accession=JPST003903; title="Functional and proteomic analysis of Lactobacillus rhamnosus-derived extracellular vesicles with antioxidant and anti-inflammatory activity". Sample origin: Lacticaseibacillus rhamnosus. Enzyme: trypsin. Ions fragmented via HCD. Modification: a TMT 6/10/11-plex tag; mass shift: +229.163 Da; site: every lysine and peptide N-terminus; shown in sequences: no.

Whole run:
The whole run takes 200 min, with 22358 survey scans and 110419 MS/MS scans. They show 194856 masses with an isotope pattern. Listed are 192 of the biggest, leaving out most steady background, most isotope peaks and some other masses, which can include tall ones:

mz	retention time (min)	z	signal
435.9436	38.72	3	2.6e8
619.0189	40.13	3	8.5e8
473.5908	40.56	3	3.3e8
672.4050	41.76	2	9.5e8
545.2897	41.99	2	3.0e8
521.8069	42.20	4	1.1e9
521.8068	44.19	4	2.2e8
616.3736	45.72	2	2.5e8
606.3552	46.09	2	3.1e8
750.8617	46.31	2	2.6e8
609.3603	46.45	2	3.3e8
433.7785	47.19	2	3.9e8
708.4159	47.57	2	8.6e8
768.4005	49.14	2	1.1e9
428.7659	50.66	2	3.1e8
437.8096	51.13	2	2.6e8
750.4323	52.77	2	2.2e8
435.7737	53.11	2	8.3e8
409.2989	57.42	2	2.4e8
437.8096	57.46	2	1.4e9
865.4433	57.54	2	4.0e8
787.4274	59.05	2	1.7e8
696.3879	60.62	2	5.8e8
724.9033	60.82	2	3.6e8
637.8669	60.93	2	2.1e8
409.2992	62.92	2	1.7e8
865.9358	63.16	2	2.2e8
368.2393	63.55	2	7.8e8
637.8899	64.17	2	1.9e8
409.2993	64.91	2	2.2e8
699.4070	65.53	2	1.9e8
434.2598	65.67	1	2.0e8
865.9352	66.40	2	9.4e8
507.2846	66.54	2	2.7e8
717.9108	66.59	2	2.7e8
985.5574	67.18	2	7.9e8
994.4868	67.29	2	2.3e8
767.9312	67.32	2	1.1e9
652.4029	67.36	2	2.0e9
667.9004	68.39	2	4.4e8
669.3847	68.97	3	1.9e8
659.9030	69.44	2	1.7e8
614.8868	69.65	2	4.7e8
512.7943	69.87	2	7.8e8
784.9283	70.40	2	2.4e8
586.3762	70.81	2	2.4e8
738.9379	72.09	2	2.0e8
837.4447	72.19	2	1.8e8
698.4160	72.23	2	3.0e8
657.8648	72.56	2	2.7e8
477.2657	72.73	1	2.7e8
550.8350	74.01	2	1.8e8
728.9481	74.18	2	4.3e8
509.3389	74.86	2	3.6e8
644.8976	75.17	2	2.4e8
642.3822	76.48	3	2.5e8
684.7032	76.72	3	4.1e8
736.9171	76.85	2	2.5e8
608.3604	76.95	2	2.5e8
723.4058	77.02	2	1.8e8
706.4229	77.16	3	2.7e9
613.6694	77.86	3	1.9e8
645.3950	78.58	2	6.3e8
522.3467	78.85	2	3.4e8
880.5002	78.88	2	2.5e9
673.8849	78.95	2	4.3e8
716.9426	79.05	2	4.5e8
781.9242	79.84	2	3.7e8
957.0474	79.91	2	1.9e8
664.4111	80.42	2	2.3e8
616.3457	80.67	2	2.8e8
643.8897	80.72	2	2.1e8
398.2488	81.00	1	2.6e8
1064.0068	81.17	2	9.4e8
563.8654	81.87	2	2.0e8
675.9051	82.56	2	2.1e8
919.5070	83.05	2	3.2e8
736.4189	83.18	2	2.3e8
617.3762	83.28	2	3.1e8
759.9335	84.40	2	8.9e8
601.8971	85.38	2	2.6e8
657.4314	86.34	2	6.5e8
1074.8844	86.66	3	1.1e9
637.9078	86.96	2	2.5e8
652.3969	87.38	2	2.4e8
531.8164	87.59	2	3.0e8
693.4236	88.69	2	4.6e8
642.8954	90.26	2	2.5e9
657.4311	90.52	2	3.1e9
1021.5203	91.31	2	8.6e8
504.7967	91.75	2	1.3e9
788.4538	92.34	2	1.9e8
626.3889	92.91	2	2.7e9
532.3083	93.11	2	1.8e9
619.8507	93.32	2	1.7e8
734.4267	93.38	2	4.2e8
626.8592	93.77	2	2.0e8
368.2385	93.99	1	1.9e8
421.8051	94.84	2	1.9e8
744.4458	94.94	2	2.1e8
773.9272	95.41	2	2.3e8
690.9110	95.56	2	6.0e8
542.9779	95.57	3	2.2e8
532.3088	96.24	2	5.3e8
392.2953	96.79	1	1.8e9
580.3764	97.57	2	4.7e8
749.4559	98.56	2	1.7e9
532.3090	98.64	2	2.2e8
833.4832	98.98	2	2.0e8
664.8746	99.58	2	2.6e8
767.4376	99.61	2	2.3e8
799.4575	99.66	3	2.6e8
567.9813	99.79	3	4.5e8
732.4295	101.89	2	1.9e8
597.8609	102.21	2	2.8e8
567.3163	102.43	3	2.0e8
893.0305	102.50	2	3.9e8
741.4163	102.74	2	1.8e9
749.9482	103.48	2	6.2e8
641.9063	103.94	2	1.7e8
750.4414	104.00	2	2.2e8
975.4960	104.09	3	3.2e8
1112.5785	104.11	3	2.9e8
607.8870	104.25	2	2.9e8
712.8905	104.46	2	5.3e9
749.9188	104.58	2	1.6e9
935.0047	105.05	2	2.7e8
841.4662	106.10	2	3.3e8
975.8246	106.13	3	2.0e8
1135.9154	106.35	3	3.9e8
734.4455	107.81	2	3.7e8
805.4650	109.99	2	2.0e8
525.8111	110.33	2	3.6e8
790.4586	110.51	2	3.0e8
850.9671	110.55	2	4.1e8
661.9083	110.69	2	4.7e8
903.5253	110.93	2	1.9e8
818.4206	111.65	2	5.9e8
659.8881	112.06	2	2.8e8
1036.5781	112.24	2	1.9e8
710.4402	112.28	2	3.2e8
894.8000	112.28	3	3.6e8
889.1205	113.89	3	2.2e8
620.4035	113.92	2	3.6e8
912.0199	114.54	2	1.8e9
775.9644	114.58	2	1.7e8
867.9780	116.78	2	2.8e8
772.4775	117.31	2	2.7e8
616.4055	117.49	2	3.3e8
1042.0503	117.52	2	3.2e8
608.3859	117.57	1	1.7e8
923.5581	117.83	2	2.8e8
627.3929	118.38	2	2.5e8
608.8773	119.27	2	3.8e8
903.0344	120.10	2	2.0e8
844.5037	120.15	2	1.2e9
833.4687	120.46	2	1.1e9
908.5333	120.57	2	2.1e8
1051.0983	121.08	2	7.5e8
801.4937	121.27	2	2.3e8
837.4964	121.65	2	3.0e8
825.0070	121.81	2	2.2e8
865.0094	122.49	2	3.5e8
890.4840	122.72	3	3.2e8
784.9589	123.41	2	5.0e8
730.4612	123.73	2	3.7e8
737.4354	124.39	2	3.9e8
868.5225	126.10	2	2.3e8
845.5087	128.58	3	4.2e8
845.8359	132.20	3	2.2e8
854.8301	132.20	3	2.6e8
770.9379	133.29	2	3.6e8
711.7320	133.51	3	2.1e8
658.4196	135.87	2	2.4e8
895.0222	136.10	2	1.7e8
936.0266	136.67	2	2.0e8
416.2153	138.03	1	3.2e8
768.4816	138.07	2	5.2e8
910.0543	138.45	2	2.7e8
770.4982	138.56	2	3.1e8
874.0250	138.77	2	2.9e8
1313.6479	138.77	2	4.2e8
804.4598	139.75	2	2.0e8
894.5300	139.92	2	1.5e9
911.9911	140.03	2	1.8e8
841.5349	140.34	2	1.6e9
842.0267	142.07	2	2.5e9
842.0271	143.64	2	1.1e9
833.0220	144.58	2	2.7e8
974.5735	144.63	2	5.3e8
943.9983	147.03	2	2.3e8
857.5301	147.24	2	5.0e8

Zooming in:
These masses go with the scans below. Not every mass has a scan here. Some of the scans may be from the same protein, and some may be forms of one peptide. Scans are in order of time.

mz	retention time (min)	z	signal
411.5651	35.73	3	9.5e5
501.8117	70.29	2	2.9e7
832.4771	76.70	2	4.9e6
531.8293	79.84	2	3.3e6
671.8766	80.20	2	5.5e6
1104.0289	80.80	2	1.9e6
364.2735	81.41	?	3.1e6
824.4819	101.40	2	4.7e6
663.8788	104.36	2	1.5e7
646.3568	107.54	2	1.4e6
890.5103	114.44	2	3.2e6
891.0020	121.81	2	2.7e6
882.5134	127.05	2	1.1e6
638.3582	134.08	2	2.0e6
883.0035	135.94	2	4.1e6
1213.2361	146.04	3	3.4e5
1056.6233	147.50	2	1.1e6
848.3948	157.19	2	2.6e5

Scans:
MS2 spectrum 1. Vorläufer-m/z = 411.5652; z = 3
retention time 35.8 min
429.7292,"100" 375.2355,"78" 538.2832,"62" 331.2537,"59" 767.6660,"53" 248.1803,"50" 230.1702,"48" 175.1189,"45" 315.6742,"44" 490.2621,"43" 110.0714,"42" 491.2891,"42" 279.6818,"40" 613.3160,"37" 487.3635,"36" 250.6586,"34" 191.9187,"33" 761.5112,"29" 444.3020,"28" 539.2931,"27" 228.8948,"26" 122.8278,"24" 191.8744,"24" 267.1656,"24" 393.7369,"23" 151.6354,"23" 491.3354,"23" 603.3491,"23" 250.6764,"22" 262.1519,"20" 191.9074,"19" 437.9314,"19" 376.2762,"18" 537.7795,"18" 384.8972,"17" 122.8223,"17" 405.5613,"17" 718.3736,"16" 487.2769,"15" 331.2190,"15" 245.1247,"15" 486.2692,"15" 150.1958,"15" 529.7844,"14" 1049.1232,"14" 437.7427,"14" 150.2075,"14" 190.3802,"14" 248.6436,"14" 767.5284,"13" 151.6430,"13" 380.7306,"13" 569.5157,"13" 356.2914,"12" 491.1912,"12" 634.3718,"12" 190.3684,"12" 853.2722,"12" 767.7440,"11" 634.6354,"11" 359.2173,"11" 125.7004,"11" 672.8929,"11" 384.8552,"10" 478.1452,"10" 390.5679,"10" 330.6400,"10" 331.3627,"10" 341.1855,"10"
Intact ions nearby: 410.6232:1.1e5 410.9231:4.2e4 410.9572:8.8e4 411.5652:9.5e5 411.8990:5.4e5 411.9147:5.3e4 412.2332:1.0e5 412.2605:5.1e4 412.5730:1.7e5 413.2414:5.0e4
Plausible peptides:
1. ERDIDLSR, probability 0.99
Protein: ATP synthase epsilon chain (atpC, A0A2A5L9B0)
Annotated peaks:
mz,ion
175.12,y1
262.15,y2
375.24,y3
490.26,y4
603.35,y5
718.37,y6
437.74,y7²⁺
359.22,b1
315.67,b3²⁺
429.73,b5²⁺
486.27,b6²⁺
529.78,b7²⁺
245.12,y2-NH3
613.32,b3-NH3
331.22,a1
405.56,precursor-H2O³⁺
230.17,whole tag

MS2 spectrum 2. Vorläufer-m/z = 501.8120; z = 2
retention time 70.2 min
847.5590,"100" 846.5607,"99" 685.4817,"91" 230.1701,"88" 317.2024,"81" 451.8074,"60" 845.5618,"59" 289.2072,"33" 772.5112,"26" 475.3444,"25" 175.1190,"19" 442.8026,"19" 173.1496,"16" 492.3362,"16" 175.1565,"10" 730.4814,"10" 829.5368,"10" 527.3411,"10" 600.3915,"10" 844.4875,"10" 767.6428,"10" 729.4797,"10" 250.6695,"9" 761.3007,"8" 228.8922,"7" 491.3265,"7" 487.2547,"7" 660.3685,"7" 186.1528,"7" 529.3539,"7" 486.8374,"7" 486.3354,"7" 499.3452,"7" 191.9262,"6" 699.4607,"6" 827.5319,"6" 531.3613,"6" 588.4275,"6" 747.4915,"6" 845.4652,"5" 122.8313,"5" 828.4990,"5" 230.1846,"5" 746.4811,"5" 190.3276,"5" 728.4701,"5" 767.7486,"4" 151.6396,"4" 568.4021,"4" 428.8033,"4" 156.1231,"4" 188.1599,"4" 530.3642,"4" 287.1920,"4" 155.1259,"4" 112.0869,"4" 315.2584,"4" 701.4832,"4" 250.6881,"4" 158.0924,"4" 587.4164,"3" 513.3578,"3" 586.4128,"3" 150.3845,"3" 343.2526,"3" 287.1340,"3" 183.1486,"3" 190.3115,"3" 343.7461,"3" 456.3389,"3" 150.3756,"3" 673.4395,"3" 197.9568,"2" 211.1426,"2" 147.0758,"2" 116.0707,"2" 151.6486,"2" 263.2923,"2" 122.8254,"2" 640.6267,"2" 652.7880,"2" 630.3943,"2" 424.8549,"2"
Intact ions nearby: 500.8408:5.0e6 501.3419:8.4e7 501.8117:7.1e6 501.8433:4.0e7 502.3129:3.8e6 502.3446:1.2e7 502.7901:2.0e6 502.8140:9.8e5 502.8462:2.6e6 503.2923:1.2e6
Plausible peptides:
1. ILGSVER, probability 0.90
Protein: Tyrosine-protein kinase CpsD (wze, Q58Z10)
Annotated peaks:
mz,ion
175.12,y1
660.37,y6
343.25,b1
456.34,b2
513.36,b3
600.39,b4
699.46,b5
828.50,b6
158.09,y1-NH3
287.13,y2-NH3
315.26,a1
112.09,R-NH3 immonium
230.17,whole tag

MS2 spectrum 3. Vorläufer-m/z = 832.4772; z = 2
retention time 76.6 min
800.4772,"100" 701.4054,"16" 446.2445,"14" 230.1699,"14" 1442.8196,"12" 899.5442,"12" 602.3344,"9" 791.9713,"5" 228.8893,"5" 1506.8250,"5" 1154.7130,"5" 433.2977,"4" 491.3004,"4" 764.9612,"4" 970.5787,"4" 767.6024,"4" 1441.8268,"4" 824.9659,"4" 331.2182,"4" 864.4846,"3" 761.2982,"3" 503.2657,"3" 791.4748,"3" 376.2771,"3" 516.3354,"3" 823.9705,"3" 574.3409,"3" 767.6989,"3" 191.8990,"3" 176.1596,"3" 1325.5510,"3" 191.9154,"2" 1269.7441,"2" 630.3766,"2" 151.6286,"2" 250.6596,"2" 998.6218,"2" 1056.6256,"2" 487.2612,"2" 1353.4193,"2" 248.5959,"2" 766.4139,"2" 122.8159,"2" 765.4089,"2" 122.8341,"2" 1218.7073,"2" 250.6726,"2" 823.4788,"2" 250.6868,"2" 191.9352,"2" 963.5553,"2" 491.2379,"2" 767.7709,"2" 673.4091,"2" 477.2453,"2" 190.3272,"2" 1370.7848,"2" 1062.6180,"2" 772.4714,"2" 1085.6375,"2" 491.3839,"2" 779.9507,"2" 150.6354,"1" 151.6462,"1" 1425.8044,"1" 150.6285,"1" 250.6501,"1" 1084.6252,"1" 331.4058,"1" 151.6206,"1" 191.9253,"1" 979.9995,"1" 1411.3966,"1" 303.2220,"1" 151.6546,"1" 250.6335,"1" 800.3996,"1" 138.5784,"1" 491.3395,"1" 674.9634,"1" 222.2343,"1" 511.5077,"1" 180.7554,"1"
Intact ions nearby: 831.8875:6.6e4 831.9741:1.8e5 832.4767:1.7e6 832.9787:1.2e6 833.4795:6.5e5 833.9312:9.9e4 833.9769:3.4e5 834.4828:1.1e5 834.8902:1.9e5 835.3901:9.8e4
Plausible peptides:
1. TDGVVVVANM[Oxidation]GK, probability 0.99
Protein: Tyrosine-protein kinase CpsD (wze, Q58Z10)
Annotated peaks:
mz,ion
376.28,y1
433.30,y2
765.41,y5
864.48,y6
963.56,y7
1062.62,y8
1218.71,y10
331.22,b1
446.24,b2
503.27,b3
602.33,b4
701.41,b5
800.48,b6
899.54,b7
970.58,b8
1084.63,b9
516.34,y3-CH4SO
630.38,y4-CH4SO
998.62,y8-CH4SO
1154.71,y10-CH4SO
1269.74,y11-CH4SO
303.22,a1
574.34,a4
673.41,a5
1056.63,a9
823.48,precursor-H2O²⁺
823.97,precursor-NH3²⁺
230.17,whole tag
1085.64,b9 iso1

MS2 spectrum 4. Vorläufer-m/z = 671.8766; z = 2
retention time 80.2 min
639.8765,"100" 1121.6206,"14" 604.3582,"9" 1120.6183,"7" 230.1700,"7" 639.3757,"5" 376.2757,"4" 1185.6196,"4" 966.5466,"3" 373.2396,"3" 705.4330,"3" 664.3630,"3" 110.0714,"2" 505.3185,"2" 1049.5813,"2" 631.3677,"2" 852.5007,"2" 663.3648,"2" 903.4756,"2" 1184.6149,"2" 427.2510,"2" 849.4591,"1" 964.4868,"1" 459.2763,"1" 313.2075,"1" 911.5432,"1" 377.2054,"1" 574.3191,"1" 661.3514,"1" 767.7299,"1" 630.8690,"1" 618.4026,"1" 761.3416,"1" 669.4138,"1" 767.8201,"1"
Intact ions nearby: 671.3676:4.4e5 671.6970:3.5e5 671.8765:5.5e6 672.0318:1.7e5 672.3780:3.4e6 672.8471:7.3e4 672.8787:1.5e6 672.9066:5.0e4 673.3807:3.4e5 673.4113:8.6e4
Plausible peptides:
1. M[Oxidation]NFSLEK, probability 0.90
Protein: Tyrosine-protein kinase CpsD (wze, Q58Z10)
Annotated peaks:
mz,ion
376.28,y1
505.32,y2
618.40,y3
705.43,y4
852.50,y5
966.55,y6
377.21,b1
427.25,b2-CH4SO
574.32,b3-CH4SO
661.35,b4-CH4SO
903.48,b6-CH4SO
639.88,precursor-CH4SO²⁺
663.36,precursor-NH3²⁺
230.17,whole tag
Apparently also in the isolation window: TQPILEHDSVAFQAAR, charge 3, m/z 671.36; its peaks: b2 459.28, b4 669.41, y8 849.46, b6 911.54, y9 964.49

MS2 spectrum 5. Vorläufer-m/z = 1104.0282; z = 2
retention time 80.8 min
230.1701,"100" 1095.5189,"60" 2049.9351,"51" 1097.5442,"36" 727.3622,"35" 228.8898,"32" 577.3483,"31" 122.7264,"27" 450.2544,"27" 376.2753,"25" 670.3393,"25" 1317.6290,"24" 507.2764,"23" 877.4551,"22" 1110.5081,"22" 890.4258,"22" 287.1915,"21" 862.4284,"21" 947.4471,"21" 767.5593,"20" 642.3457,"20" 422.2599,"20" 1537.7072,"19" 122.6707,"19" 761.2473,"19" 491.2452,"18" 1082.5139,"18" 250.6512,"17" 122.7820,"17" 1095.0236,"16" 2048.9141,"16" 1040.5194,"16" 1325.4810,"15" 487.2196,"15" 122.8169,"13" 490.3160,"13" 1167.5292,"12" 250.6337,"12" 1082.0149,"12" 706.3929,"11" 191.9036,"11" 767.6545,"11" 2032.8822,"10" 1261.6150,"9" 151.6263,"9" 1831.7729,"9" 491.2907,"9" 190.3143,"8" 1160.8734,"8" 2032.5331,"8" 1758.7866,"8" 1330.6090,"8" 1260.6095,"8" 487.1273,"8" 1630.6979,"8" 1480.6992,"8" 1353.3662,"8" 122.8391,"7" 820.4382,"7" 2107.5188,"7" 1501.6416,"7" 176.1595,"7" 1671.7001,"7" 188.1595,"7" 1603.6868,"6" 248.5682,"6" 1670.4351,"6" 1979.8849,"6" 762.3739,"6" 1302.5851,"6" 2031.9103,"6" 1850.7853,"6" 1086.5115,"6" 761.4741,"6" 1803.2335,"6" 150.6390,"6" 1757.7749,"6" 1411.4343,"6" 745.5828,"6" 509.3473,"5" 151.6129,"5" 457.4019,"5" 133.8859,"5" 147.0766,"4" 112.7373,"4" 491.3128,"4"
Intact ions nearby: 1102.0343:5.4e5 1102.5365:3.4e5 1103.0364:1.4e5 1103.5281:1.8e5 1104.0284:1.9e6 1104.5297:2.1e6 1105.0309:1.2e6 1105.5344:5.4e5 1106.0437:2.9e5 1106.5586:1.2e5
Plausible peptides:
1. GYGYGYGYGYGNESNK, probability 0.99
Protein: Tyrosine-protein kinase CpsD (wze, Q58Z10)
Annotated peaks:
mz,ion
376.28,y1
490.32,y2
577.35,y3
706.39,y4
820.44,y5
877.46,y6
1040.52,y7
1097.54,y8
1260.61,y9
1317.63,y10
1480.70,y11
1537.71,y12
1757.77,y14
287.19,b1
450.25,b2
507.28,b3
670.34,b4
727.36,b5
890.43,b6
947.45,b7
1110.51,b8
1167.53,b9
1330.61,b10
1501.64,b12
1630.70,b13
1831.77,b15
422.26,a2
642.35,a4
862.43,a6
1082.51,a8
1095.02,precursor-H2O²⁺
1095.52,precursor-NH3²⁺
230.17,whole tag
1261.62,y9 iso1
1758.79,y14 iso1

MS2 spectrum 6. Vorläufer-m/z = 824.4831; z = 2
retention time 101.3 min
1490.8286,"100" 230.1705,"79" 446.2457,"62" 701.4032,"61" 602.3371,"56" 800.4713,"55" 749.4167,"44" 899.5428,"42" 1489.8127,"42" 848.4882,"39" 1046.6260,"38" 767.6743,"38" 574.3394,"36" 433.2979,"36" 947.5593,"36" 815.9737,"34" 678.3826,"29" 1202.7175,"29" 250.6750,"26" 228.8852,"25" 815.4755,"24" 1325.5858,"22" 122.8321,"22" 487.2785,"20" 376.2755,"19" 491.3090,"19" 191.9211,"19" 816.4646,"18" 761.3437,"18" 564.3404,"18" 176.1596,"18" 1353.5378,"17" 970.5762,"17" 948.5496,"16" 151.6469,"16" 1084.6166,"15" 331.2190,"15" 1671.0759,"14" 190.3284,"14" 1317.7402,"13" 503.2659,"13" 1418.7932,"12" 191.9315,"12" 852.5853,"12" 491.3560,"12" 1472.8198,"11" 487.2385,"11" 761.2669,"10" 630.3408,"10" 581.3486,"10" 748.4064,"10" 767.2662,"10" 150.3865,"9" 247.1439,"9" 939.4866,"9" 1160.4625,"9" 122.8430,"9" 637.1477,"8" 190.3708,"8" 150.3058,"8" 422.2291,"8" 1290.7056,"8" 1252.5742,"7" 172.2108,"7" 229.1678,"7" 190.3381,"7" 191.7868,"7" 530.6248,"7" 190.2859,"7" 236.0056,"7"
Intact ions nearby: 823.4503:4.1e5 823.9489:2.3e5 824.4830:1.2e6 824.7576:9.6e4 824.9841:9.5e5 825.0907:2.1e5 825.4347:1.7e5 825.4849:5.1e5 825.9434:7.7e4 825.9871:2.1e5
Relative to scan 3, this peptide measures about 15.99 Da lighter. Shared peaks include that scan's b4, b5, b6, b7, b8, b9, y1 and y2. Moved by the same mass: that scan's y5 to 749.42, y6 to 848.49, y7 to 947.56, y8 to 1046.63, y10 to 1202.72.
Plausible peptides:
1. TDGVVVVANMGK, probability 0.99
Protein: Tyrosine-protein kinase CpsD (wze, Q58Z10)
Annotated peaks:
mz,ion
376.28,y1
433.30,y2
564.34,y3
678.38,y4
749.42,y5
848.49,y6
947.56,y7
1046.63,y8
1202.72,y10
1317.74,y11
331.22,b1
446.25,b2
503.27,b3
602.34,b4
701.40,b5
800.47,b6
899.54,b7
970.58,b8
1084.62,b9
574.34,a4
815.48,precursor-H2O²⁺
815.97,precursor-NH3²⁺
230.17,whole tag

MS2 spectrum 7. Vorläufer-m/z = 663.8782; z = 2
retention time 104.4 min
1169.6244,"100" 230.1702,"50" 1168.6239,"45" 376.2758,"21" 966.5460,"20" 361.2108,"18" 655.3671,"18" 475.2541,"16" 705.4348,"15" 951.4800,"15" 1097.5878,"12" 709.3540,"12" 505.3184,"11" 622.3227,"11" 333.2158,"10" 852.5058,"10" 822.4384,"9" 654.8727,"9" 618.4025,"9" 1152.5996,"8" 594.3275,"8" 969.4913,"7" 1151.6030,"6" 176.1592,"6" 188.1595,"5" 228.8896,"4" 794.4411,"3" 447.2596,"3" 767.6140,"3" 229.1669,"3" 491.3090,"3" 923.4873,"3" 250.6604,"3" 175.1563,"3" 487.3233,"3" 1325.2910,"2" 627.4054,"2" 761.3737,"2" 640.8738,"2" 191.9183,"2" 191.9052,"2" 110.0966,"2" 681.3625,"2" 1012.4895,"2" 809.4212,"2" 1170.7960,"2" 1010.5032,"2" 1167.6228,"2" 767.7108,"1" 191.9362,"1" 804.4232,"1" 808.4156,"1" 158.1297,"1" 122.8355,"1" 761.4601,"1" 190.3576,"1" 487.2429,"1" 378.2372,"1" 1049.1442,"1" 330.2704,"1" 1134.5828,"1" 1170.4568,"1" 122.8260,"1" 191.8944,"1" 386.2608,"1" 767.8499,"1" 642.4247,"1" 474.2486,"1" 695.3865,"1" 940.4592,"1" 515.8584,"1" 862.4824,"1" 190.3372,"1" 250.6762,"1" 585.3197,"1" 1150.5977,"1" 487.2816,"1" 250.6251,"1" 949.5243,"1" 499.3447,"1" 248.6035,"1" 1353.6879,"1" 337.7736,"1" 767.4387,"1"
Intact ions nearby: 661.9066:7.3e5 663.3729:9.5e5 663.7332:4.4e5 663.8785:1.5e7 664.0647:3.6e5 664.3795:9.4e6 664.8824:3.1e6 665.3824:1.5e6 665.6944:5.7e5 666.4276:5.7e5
Compared with scan 4, the neutral mass is about 16.00 Da lighter. Recurring here: scan 4's y1, y2, y3, y4, y5 and y6. Shifted by that mass: that scan's b1 to 361.21.
Plausible peptides:
1. MNFSLEK, probability 0.99
Protein: Tyrosine-protein kinase CpsD (wze, Q58Z10)
Annotated peaks:
mz,ion
376.28,y1
505.32,y2
618.40,y3
705.43,y4
852.51,y5
966.55,y6
361.21,b1
475.25,b2
622.32,b3
709.35,b4
822.44,b5
951.48,b6
949.52,y6-NH3
804.42,b5-H2O
333.22,a1
447.26,a2
594.33,a3
681.36,a4
794.44,a5
923.49,a6
654.87,precursor-H2O²⁺
655.37,precursor-NH3²⁺
230.17,whole tag

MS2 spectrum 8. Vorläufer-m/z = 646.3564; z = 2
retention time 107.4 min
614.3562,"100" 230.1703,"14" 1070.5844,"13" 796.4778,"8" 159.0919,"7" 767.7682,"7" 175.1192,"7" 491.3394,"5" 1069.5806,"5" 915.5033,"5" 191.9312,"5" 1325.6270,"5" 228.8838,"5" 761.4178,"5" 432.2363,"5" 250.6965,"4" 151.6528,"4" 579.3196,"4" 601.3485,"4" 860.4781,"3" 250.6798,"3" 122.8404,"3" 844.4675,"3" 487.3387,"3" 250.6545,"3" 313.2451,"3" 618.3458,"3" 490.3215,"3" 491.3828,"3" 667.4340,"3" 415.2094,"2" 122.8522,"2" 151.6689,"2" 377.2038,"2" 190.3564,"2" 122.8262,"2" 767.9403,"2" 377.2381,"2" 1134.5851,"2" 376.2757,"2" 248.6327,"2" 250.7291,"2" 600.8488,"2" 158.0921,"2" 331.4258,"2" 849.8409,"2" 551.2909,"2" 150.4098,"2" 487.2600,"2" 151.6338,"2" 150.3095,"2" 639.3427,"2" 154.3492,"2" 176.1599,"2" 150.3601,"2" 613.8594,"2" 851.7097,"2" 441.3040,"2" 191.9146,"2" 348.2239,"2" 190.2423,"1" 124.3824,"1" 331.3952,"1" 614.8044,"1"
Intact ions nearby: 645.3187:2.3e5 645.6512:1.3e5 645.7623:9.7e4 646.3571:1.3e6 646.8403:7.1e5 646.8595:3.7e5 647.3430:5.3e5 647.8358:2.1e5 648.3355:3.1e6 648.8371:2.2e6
Plausible peptides:
1. M[Oxidation]AGLLEWAR, probability 0.90
Protein: Tyrosine-protein kinase CpsD (wze, Q58Z10)
Annotated peaks:
mz,ion
175.12,y1
432.24,y3
844.47,y7
915.50,y8
377.20,b1
618.35,b4
860.48,b6
158.09,y1-NH3
415.21,y3-NH3
487.26,b3-H2O
667.43,b5-CH4SO
796.48,b6-CH4SO
614.36,precursor-CH4SO²⁺
159.09,W immonium
230.17,whole tag

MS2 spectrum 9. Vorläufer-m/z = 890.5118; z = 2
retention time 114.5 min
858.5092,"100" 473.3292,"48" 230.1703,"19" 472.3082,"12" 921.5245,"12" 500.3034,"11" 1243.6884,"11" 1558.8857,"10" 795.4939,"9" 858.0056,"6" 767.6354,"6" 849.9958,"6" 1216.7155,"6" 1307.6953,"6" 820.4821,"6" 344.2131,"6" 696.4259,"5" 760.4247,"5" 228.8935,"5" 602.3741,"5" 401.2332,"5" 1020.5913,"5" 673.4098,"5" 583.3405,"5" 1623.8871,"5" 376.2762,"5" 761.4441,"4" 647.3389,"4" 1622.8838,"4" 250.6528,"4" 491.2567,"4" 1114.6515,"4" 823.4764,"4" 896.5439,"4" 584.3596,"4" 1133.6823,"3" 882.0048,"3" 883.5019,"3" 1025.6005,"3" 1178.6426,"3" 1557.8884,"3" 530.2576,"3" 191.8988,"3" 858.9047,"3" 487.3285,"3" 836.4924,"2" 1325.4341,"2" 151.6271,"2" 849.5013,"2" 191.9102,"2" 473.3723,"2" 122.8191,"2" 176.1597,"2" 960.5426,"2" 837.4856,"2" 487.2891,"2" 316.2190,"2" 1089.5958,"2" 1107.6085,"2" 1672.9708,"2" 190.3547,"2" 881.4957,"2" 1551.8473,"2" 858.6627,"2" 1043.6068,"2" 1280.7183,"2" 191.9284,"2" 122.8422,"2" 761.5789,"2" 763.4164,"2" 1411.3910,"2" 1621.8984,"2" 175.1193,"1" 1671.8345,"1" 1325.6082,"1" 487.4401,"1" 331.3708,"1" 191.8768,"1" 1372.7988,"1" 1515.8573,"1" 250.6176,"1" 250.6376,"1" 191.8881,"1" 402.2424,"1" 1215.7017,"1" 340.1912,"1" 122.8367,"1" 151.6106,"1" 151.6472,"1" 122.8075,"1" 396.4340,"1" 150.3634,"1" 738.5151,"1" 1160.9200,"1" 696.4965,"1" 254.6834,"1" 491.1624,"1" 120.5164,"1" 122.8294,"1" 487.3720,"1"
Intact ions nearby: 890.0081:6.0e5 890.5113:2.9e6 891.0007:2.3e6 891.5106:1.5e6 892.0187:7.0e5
Plausible peptides:
1. NGVM[Oxidation]LVTFAEPK, probability 0.99
Protein: Tyrosine-protein kinase CpsD (wze, Q58Z10)
Annotated peaks:
mz,ion
376.28,y1
473.33,y2
602.37,y3
673.41,y4
820.48,y5
921.52,y6
1020.59,y7
1133.68,y8
1280.72,y9
344.21,b1
401.23,b2
500.30,b3
647.34,b4
760.42,b5
960.54,b7
1107.61,b8
1178.64,b9
1307.70,b10
584.36,y3-H2O
1216.72,y9-CH4SO
1372.80,y11-CH4SO
583.34,b4-CH4SO
696.43,b5-CH4SO
795.49,b6-CH4SO
896.54,b7-CH4SO
1043.61,b8-CH4SO
1089.60,b8-H2O
1114.65,b9-CH4SO
1243.69,b10-CH4SO
316.22,a1
472.31,a3
858.51,precursor-CH4SO²⁺
881.50,precursor-H2O²⁺
882.00,precursor-NH3²⁺
230.17,whole tag

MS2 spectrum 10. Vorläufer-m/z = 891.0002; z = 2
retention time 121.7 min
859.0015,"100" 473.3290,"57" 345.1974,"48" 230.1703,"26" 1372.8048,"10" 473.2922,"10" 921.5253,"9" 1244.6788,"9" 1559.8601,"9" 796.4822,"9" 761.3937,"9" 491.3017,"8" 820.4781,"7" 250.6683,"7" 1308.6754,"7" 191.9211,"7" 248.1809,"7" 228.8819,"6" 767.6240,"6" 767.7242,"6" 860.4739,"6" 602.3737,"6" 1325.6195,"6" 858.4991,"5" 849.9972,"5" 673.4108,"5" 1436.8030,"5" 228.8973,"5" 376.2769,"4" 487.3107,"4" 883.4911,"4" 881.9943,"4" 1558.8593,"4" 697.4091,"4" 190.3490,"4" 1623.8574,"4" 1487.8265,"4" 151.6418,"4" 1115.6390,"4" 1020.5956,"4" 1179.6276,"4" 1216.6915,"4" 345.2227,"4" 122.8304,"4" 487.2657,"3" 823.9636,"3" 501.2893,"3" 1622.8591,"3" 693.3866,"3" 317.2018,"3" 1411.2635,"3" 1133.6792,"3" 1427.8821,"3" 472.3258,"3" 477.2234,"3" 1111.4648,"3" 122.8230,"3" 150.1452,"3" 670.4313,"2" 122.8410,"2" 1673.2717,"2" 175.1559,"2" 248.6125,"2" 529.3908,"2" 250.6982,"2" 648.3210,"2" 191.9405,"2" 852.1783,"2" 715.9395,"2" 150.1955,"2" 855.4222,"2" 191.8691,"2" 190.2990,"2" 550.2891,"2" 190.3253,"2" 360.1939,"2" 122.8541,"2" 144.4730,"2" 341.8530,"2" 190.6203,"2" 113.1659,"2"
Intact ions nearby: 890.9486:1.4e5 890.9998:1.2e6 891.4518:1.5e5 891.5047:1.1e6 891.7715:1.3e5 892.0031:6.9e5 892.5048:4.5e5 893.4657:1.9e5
Against scan 9, this peptide measures about 0.98 Da heavier. Recurring here: scan 9's y1, y2, y3, y4, y5, y6, y7 and y8. Shifted by that mass: scan 9's b1 to 345.20, b3 to 501.29, b4 to 648.32, b9 to 1179.63, b10 to 1308.68.
Plausible peptides:
1. N[Deamidated]GVM[Oxidation]LVTFAEPK, probability 0.99
Protein: Tyrosine-protein kinase CpsD (wze, Q58Z10)
Annotated peaks:
mz,ion
376.28,y1
473.33,y2
602.37,y3
673.41,y4
820.48,y5
921.53,y6
1020.60,y7
1133.68,y8
1436.80,y11
345.20,b1
501.29,b3
648.32,b4
860.47,b6
1179.63,b9
1308.68,b10
1372.80,y11-CH4SO
697.41,b5-CH4SO
796.48,b6-CH4SO
1115.64,b9-CH4SO
1244.68,b10-CH4SO
317.20,a1
473.29,a3
859.00,precursor-CH4SO²⁺
881.99,precursor-H2O²⁺
360.19,int. VM[Oxidation]L
230.17,whole tag

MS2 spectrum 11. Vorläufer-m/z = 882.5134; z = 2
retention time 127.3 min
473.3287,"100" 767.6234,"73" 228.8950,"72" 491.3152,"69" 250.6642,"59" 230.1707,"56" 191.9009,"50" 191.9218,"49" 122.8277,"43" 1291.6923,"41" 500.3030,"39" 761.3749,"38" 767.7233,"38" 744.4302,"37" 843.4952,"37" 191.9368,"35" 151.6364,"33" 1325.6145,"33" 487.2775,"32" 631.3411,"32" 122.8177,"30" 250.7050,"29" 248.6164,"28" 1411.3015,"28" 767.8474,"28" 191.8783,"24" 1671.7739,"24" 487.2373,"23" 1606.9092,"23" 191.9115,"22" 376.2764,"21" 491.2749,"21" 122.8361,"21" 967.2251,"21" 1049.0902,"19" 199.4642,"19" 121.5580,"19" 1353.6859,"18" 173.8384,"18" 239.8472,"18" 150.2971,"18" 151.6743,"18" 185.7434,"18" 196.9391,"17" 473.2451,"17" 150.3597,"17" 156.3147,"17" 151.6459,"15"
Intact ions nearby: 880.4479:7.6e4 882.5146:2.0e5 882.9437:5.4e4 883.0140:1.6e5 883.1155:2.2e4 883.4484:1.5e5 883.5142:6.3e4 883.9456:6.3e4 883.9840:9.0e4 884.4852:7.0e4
Against scan 9, this peptide measures about 16.00 Da lighter. The peaks in common include scan 9's b3, y1 and y2. Shifted by that mass: scan 9's b4 to 631.34, b5 to 744.43, b10 to 1291.69.
Plausible peptides:
1. NGVMLVTFAEPK, probability 0.99
Protein: Tyrosine-protein kinase CpsD (wze, Q58Z10)
Annotated peaks:
mz,ion
376.28,y1
473.33,y2
500.30,b3
631.34,b4
744.43,b5
843.50,b6
1291.69,b10
230.17,whole tag

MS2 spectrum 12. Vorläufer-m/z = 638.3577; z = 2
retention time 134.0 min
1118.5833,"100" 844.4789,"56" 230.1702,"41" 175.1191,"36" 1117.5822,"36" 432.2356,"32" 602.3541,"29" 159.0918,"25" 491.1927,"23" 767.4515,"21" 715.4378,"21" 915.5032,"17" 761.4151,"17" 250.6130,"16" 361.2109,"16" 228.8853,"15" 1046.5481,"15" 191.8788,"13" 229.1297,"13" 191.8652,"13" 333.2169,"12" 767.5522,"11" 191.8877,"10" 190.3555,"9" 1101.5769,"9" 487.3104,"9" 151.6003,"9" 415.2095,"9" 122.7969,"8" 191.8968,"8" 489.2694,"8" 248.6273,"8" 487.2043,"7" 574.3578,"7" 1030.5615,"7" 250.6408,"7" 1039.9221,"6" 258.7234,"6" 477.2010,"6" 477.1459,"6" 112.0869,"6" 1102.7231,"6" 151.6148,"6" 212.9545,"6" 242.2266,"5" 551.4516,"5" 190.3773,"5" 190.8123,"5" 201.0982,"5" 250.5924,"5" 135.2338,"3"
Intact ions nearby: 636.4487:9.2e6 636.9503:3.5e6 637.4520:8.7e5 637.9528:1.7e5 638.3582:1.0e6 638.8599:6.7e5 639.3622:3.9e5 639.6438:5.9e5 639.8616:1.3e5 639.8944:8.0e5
Relative to scan 8, this peptide measures about 16.00 Da lighter. The peaks in common include scan 8's y1, y3 and y8. Shifted by that mass: that scan's b1 to 361.21, b4 to 602.35, b6 to 844.48.
Plausible peptides:
1. MAGLLEWAR, probability 0.99
Protein: Tyrosine-protein kinase CpsD (wze, Q58Z10)
Annotated peaks:
mz,ion
175.12,y1
432.24,y3
915.50,y8
361.21,b1
489.27,b3
602.35,b4
715.44,b5
844.48,b6
1030.56,b7
229.13,y2-NH3
415.21,y3-NH3
333.22,a1
574.36,a4
112.09,R-NH3 immonium
159.09,W immonium
230.17,whole tag

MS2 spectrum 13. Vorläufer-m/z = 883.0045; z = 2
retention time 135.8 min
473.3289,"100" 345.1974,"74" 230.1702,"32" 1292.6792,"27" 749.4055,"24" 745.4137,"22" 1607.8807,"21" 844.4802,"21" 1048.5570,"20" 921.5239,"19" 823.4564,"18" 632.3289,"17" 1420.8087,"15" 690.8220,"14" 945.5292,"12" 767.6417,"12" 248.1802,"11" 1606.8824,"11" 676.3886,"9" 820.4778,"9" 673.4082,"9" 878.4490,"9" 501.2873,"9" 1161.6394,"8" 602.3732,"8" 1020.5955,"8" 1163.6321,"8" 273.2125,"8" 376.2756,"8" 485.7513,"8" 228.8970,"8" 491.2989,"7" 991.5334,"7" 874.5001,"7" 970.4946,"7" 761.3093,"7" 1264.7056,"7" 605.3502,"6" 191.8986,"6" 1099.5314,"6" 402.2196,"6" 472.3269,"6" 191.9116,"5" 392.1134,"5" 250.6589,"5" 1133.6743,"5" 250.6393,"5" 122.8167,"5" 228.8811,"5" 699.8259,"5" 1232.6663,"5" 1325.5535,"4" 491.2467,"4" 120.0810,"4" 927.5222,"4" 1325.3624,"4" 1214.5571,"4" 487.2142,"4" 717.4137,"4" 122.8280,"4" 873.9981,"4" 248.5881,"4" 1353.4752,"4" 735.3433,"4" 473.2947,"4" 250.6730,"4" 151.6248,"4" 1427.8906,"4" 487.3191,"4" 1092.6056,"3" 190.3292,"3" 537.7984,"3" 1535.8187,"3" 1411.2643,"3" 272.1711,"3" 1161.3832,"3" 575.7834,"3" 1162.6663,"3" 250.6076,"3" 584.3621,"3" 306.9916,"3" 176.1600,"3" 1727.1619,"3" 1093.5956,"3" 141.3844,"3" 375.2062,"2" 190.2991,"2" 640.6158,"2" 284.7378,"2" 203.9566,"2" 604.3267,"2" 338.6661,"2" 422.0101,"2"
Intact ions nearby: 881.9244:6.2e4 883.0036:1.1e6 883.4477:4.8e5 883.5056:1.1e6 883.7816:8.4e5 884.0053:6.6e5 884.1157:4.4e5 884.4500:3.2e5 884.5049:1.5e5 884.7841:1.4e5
Relative to scan 11, the neutral mass is about 0.98 Da heavier. Recurring here: scan 11's y1 and y2. Shifted by that mass: scan 11's b3 to 501.29, b4 to 632.33, b5 to 745.41, b6 to 844.48, b10 to 1292.68.
Plausible peptides:
1. N[Deamidated]GVMLVTFAEPK, probability 0.99
Protein: Tyrosine-protein kinase CpsD (wze, Q58Z10)
Annotated peaks:
mz,ion
376.28,y1
473.33,y2
602.37,y3
673.41,y4
820.48,y5
921.52,y6
1020.60,y7
1133.67,y8
1420.81,y11
345.20,b1
402.22,b2
501.29,b3
632.33,b4
745.41,b5
844.48,b6
945.53,b7
1092.61,b8
1163.63,b9
1292.68,b10
584.36,y3-H2O
927.52,b7-H2O
473.29,a3
717.41,a5
874.00,precursor-H2O²⁺
120.08,F immonium
230.17,whole tag
874.50,precursor-H2O²⁺ iso1

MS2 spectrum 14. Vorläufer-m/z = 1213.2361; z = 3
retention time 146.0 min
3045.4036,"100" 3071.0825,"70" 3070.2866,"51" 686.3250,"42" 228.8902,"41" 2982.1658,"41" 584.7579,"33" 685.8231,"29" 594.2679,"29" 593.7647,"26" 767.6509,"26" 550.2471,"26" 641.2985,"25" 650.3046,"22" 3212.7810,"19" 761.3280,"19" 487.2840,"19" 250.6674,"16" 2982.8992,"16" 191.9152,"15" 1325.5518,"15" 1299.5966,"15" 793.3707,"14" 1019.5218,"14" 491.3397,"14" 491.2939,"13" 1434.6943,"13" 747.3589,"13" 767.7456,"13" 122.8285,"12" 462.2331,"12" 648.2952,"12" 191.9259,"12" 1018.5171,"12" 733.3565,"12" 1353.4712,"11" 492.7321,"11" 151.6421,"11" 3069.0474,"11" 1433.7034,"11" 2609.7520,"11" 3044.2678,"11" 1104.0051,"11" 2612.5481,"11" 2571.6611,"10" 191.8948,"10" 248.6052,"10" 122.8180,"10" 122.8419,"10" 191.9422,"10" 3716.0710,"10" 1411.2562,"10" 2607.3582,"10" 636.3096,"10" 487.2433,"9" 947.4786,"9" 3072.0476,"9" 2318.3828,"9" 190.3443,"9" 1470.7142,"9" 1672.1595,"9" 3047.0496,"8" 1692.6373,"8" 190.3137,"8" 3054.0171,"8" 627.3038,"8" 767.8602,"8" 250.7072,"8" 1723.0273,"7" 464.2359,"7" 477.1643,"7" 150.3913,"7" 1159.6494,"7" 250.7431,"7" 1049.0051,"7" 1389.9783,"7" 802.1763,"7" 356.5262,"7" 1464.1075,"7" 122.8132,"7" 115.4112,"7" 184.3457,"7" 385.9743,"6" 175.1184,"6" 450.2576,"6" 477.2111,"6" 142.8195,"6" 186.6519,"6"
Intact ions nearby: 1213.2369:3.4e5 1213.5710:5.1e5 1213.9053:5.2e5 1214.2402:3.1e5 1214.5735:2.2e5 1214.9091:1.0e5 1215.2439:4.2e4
Plausible peptides:
1. VDSSDHNDSIAVN[Deamidated]GGFMEVSDNVASIVADSAER, probability 0.45
2. VDSSDHNDSIAVNGGFMEVSDNVASIVADSAER with an M+1 precursor, probability 0.40
3. VDSSDHNDSIAVNGGFMEVSDN[Deamidated]VASIVADSAER, probability 0.05
Protein: ATP synthase epsilon chain (atpC, A0A2A5L9B0)
Annotated peaks, assuming the first:
mz,ion
175.12,y1
462.23,y4
648.30,y6
747.36,y7
947.48,y9
1018.52,y10
733.36,b5
492.73,b7²⁺
550.25,b8²⁺
593.76,b9²⁺
1299.60,b10
650.30,b10²⁺
685.82,b11²⁺
584.76,b9-H2O²⁺
641.30,b10-H2O²⁺
594.27,b9²⁺ iso1
686.33,b11²⁺ iso1
1019.52,y10 iso1

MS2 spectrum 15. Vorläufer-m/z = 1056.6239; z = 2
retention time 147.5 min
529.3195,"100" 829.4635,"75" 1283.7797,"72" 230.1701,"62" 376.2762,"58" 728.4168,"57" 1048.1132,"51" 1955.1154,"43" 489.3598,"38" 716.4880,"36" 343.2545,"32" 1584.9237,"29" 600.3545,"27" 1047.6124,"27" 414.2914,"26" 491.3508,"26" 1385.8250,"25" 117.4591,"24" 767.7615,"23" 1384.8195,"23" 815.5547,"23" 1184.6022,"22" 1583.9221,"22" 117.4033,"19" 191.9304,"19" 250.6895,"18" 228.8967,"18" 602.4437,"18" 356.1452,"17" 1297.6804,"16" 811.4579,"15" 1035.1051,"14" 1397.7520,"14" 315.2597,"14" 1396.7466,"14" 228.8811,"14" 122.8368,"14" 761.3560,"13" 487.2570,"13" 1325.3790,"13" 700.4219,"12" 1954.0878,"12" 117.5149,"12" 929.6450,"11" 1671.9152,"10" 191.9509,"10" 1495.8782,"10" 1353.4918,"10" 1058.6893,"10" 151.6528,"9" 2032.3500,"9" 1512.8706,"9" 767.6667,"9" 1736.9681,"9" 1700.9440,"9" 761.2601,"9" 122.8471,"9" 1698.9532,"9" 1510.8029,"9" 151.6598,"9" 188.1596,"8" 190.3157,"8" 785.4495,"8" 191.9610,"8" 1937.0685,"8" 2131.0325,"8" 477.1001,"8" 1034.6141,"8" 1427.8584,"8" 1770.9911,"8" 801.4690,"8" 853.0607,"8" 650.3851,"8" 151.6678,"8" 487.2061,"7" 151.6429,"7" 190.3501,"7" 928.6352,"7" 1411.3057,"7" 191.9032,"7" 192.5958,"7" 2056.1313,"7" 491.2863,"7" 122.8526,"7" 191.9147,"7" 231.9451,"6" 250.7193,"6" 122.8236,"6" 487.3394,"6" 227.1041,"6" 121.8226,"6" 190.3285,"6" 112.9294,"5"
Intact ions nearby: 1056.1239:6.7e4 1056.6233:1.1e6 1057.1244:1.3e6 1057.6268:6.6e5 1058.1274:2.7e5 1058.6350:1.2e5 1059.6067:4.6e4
Plausible peptides:
1. LADAQTPEEIVNLLK, probability 0.99
Protein: Mannitol-specific phosphotransferase enzyme IIA component (BWR10_14200, A0A0D6U4A5)
Annotated peaks:
mz,ion
376.28,y1
489.36,y2
602.44,y3
716.49,y4
815.55,y5
928.64,y6
1283.78,y9
1384.82,y10
1512.87,y11
1583.92,y12
1698.95,y13
343.25,b1
414.29,b2
529.32,b3
600.35,b4
728.42,b5
829.46,b6
1184.60,b9
1297.68,b10
1396.75,b11
1510.80,b12
1736.97,b14
811.46,b6-H2O
315.26,a1
700.42,a5
801.47,a6
1047.61,precursor-H2O²⁺
1048.11,precursor-NH3²⁺
227.10,int. PE
356.15,int. PEE
230.17,whole tag
1385.83,y10 iso1
1397.75,b11 iso1
1584.92,y12 iso1

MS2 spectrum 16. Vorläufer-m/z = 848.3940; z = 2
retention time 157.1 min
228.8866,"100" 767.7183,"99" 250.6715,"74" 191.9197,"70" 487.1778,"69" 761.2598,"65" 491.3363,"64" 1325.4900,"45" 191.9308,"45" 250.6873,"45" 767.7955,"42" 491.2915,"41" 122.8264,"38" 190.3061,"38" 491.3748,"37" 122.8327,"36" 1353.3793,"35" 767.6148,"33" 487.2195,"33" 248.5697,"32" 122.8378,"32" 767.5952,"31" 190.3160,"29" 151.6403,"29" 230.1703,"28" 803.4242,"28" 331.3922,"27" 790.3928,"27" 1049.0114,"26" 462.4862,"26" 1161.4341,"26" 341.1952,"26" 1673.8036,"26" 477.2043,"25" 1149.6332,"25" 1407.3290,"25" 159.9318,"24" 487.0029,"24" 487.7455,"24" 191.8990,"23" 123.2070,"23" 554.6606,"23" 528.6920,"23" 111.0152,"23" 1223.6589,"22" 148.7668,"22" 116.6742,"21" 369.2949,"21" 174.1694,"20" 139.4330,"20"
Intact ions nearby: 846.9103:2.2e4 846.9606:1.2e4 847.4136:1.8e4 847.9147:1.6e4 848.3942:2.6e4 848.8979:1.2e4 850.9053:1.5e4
Plausible peptides: none found

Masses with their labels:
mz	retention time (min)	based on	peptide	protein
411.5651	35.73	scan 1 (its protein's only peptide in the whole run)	ERDIDLSR	atpC (rests on one peptide)
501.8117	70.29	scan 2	ILGSVER	wze
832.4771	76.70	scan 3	TDGVVVVANM[Oxidation]GK	wze
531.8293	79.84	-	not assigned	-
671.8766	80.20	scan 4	M[Oxidation]NFSLEK	wze
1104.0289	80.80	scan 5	GYGYGYGYGYGNESNK	wze
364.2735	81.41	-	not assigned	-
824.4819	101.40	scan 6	TDGVVVVANMGK	wze
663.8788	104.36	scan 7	MNFSLEK	wze
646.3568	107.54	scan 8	M[Oxidation]AGLLEWAR	wze
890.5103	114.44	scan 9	NGVM[Oxidation]LVTFAEPK	wze
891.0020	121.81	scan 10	N[Deamidated]GVM[Oxidation]LVTFAEPK	wze
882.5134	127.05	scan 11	NGVMLVTFAEPK	wze
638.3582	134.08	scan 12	MAGLLEWAR	wze
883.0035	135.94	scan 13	N[Deamidated]GVMLVTFAEPK	wze
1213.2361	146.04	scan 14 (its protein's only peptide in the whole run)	VDSSDHNDSIAVN[Deamidated]GGFMEVSDNVASIVADSAER (uncertain)	atpC (rests on one peptide)
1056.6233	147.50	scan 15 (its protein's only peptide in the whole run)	LADAQTPEEIVNLLK	Mannitol-specific phosphotransferase enzyme IIA component (A0A0D6U4A5) (rests on one peptide)
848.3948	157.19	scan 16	not assigned	-

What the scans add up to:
- Scans 1 and 14: 2 peptides of ATP synthase epsilon chain (atpC, A0A2A5L9B0). These scans cover residues 59-99 of its 143 residues.
- Scans 2, 3, 4, 5, 6, 7, 8, 9, 10, 11, 12 and 13: 6 peptides of Tyrosine-protein kinase CpsD (wze, Q58Z10). These scans cover residues 1-7, 21-32, 155-163, 189-200, 220-226 and 235-250 of its 250 residues.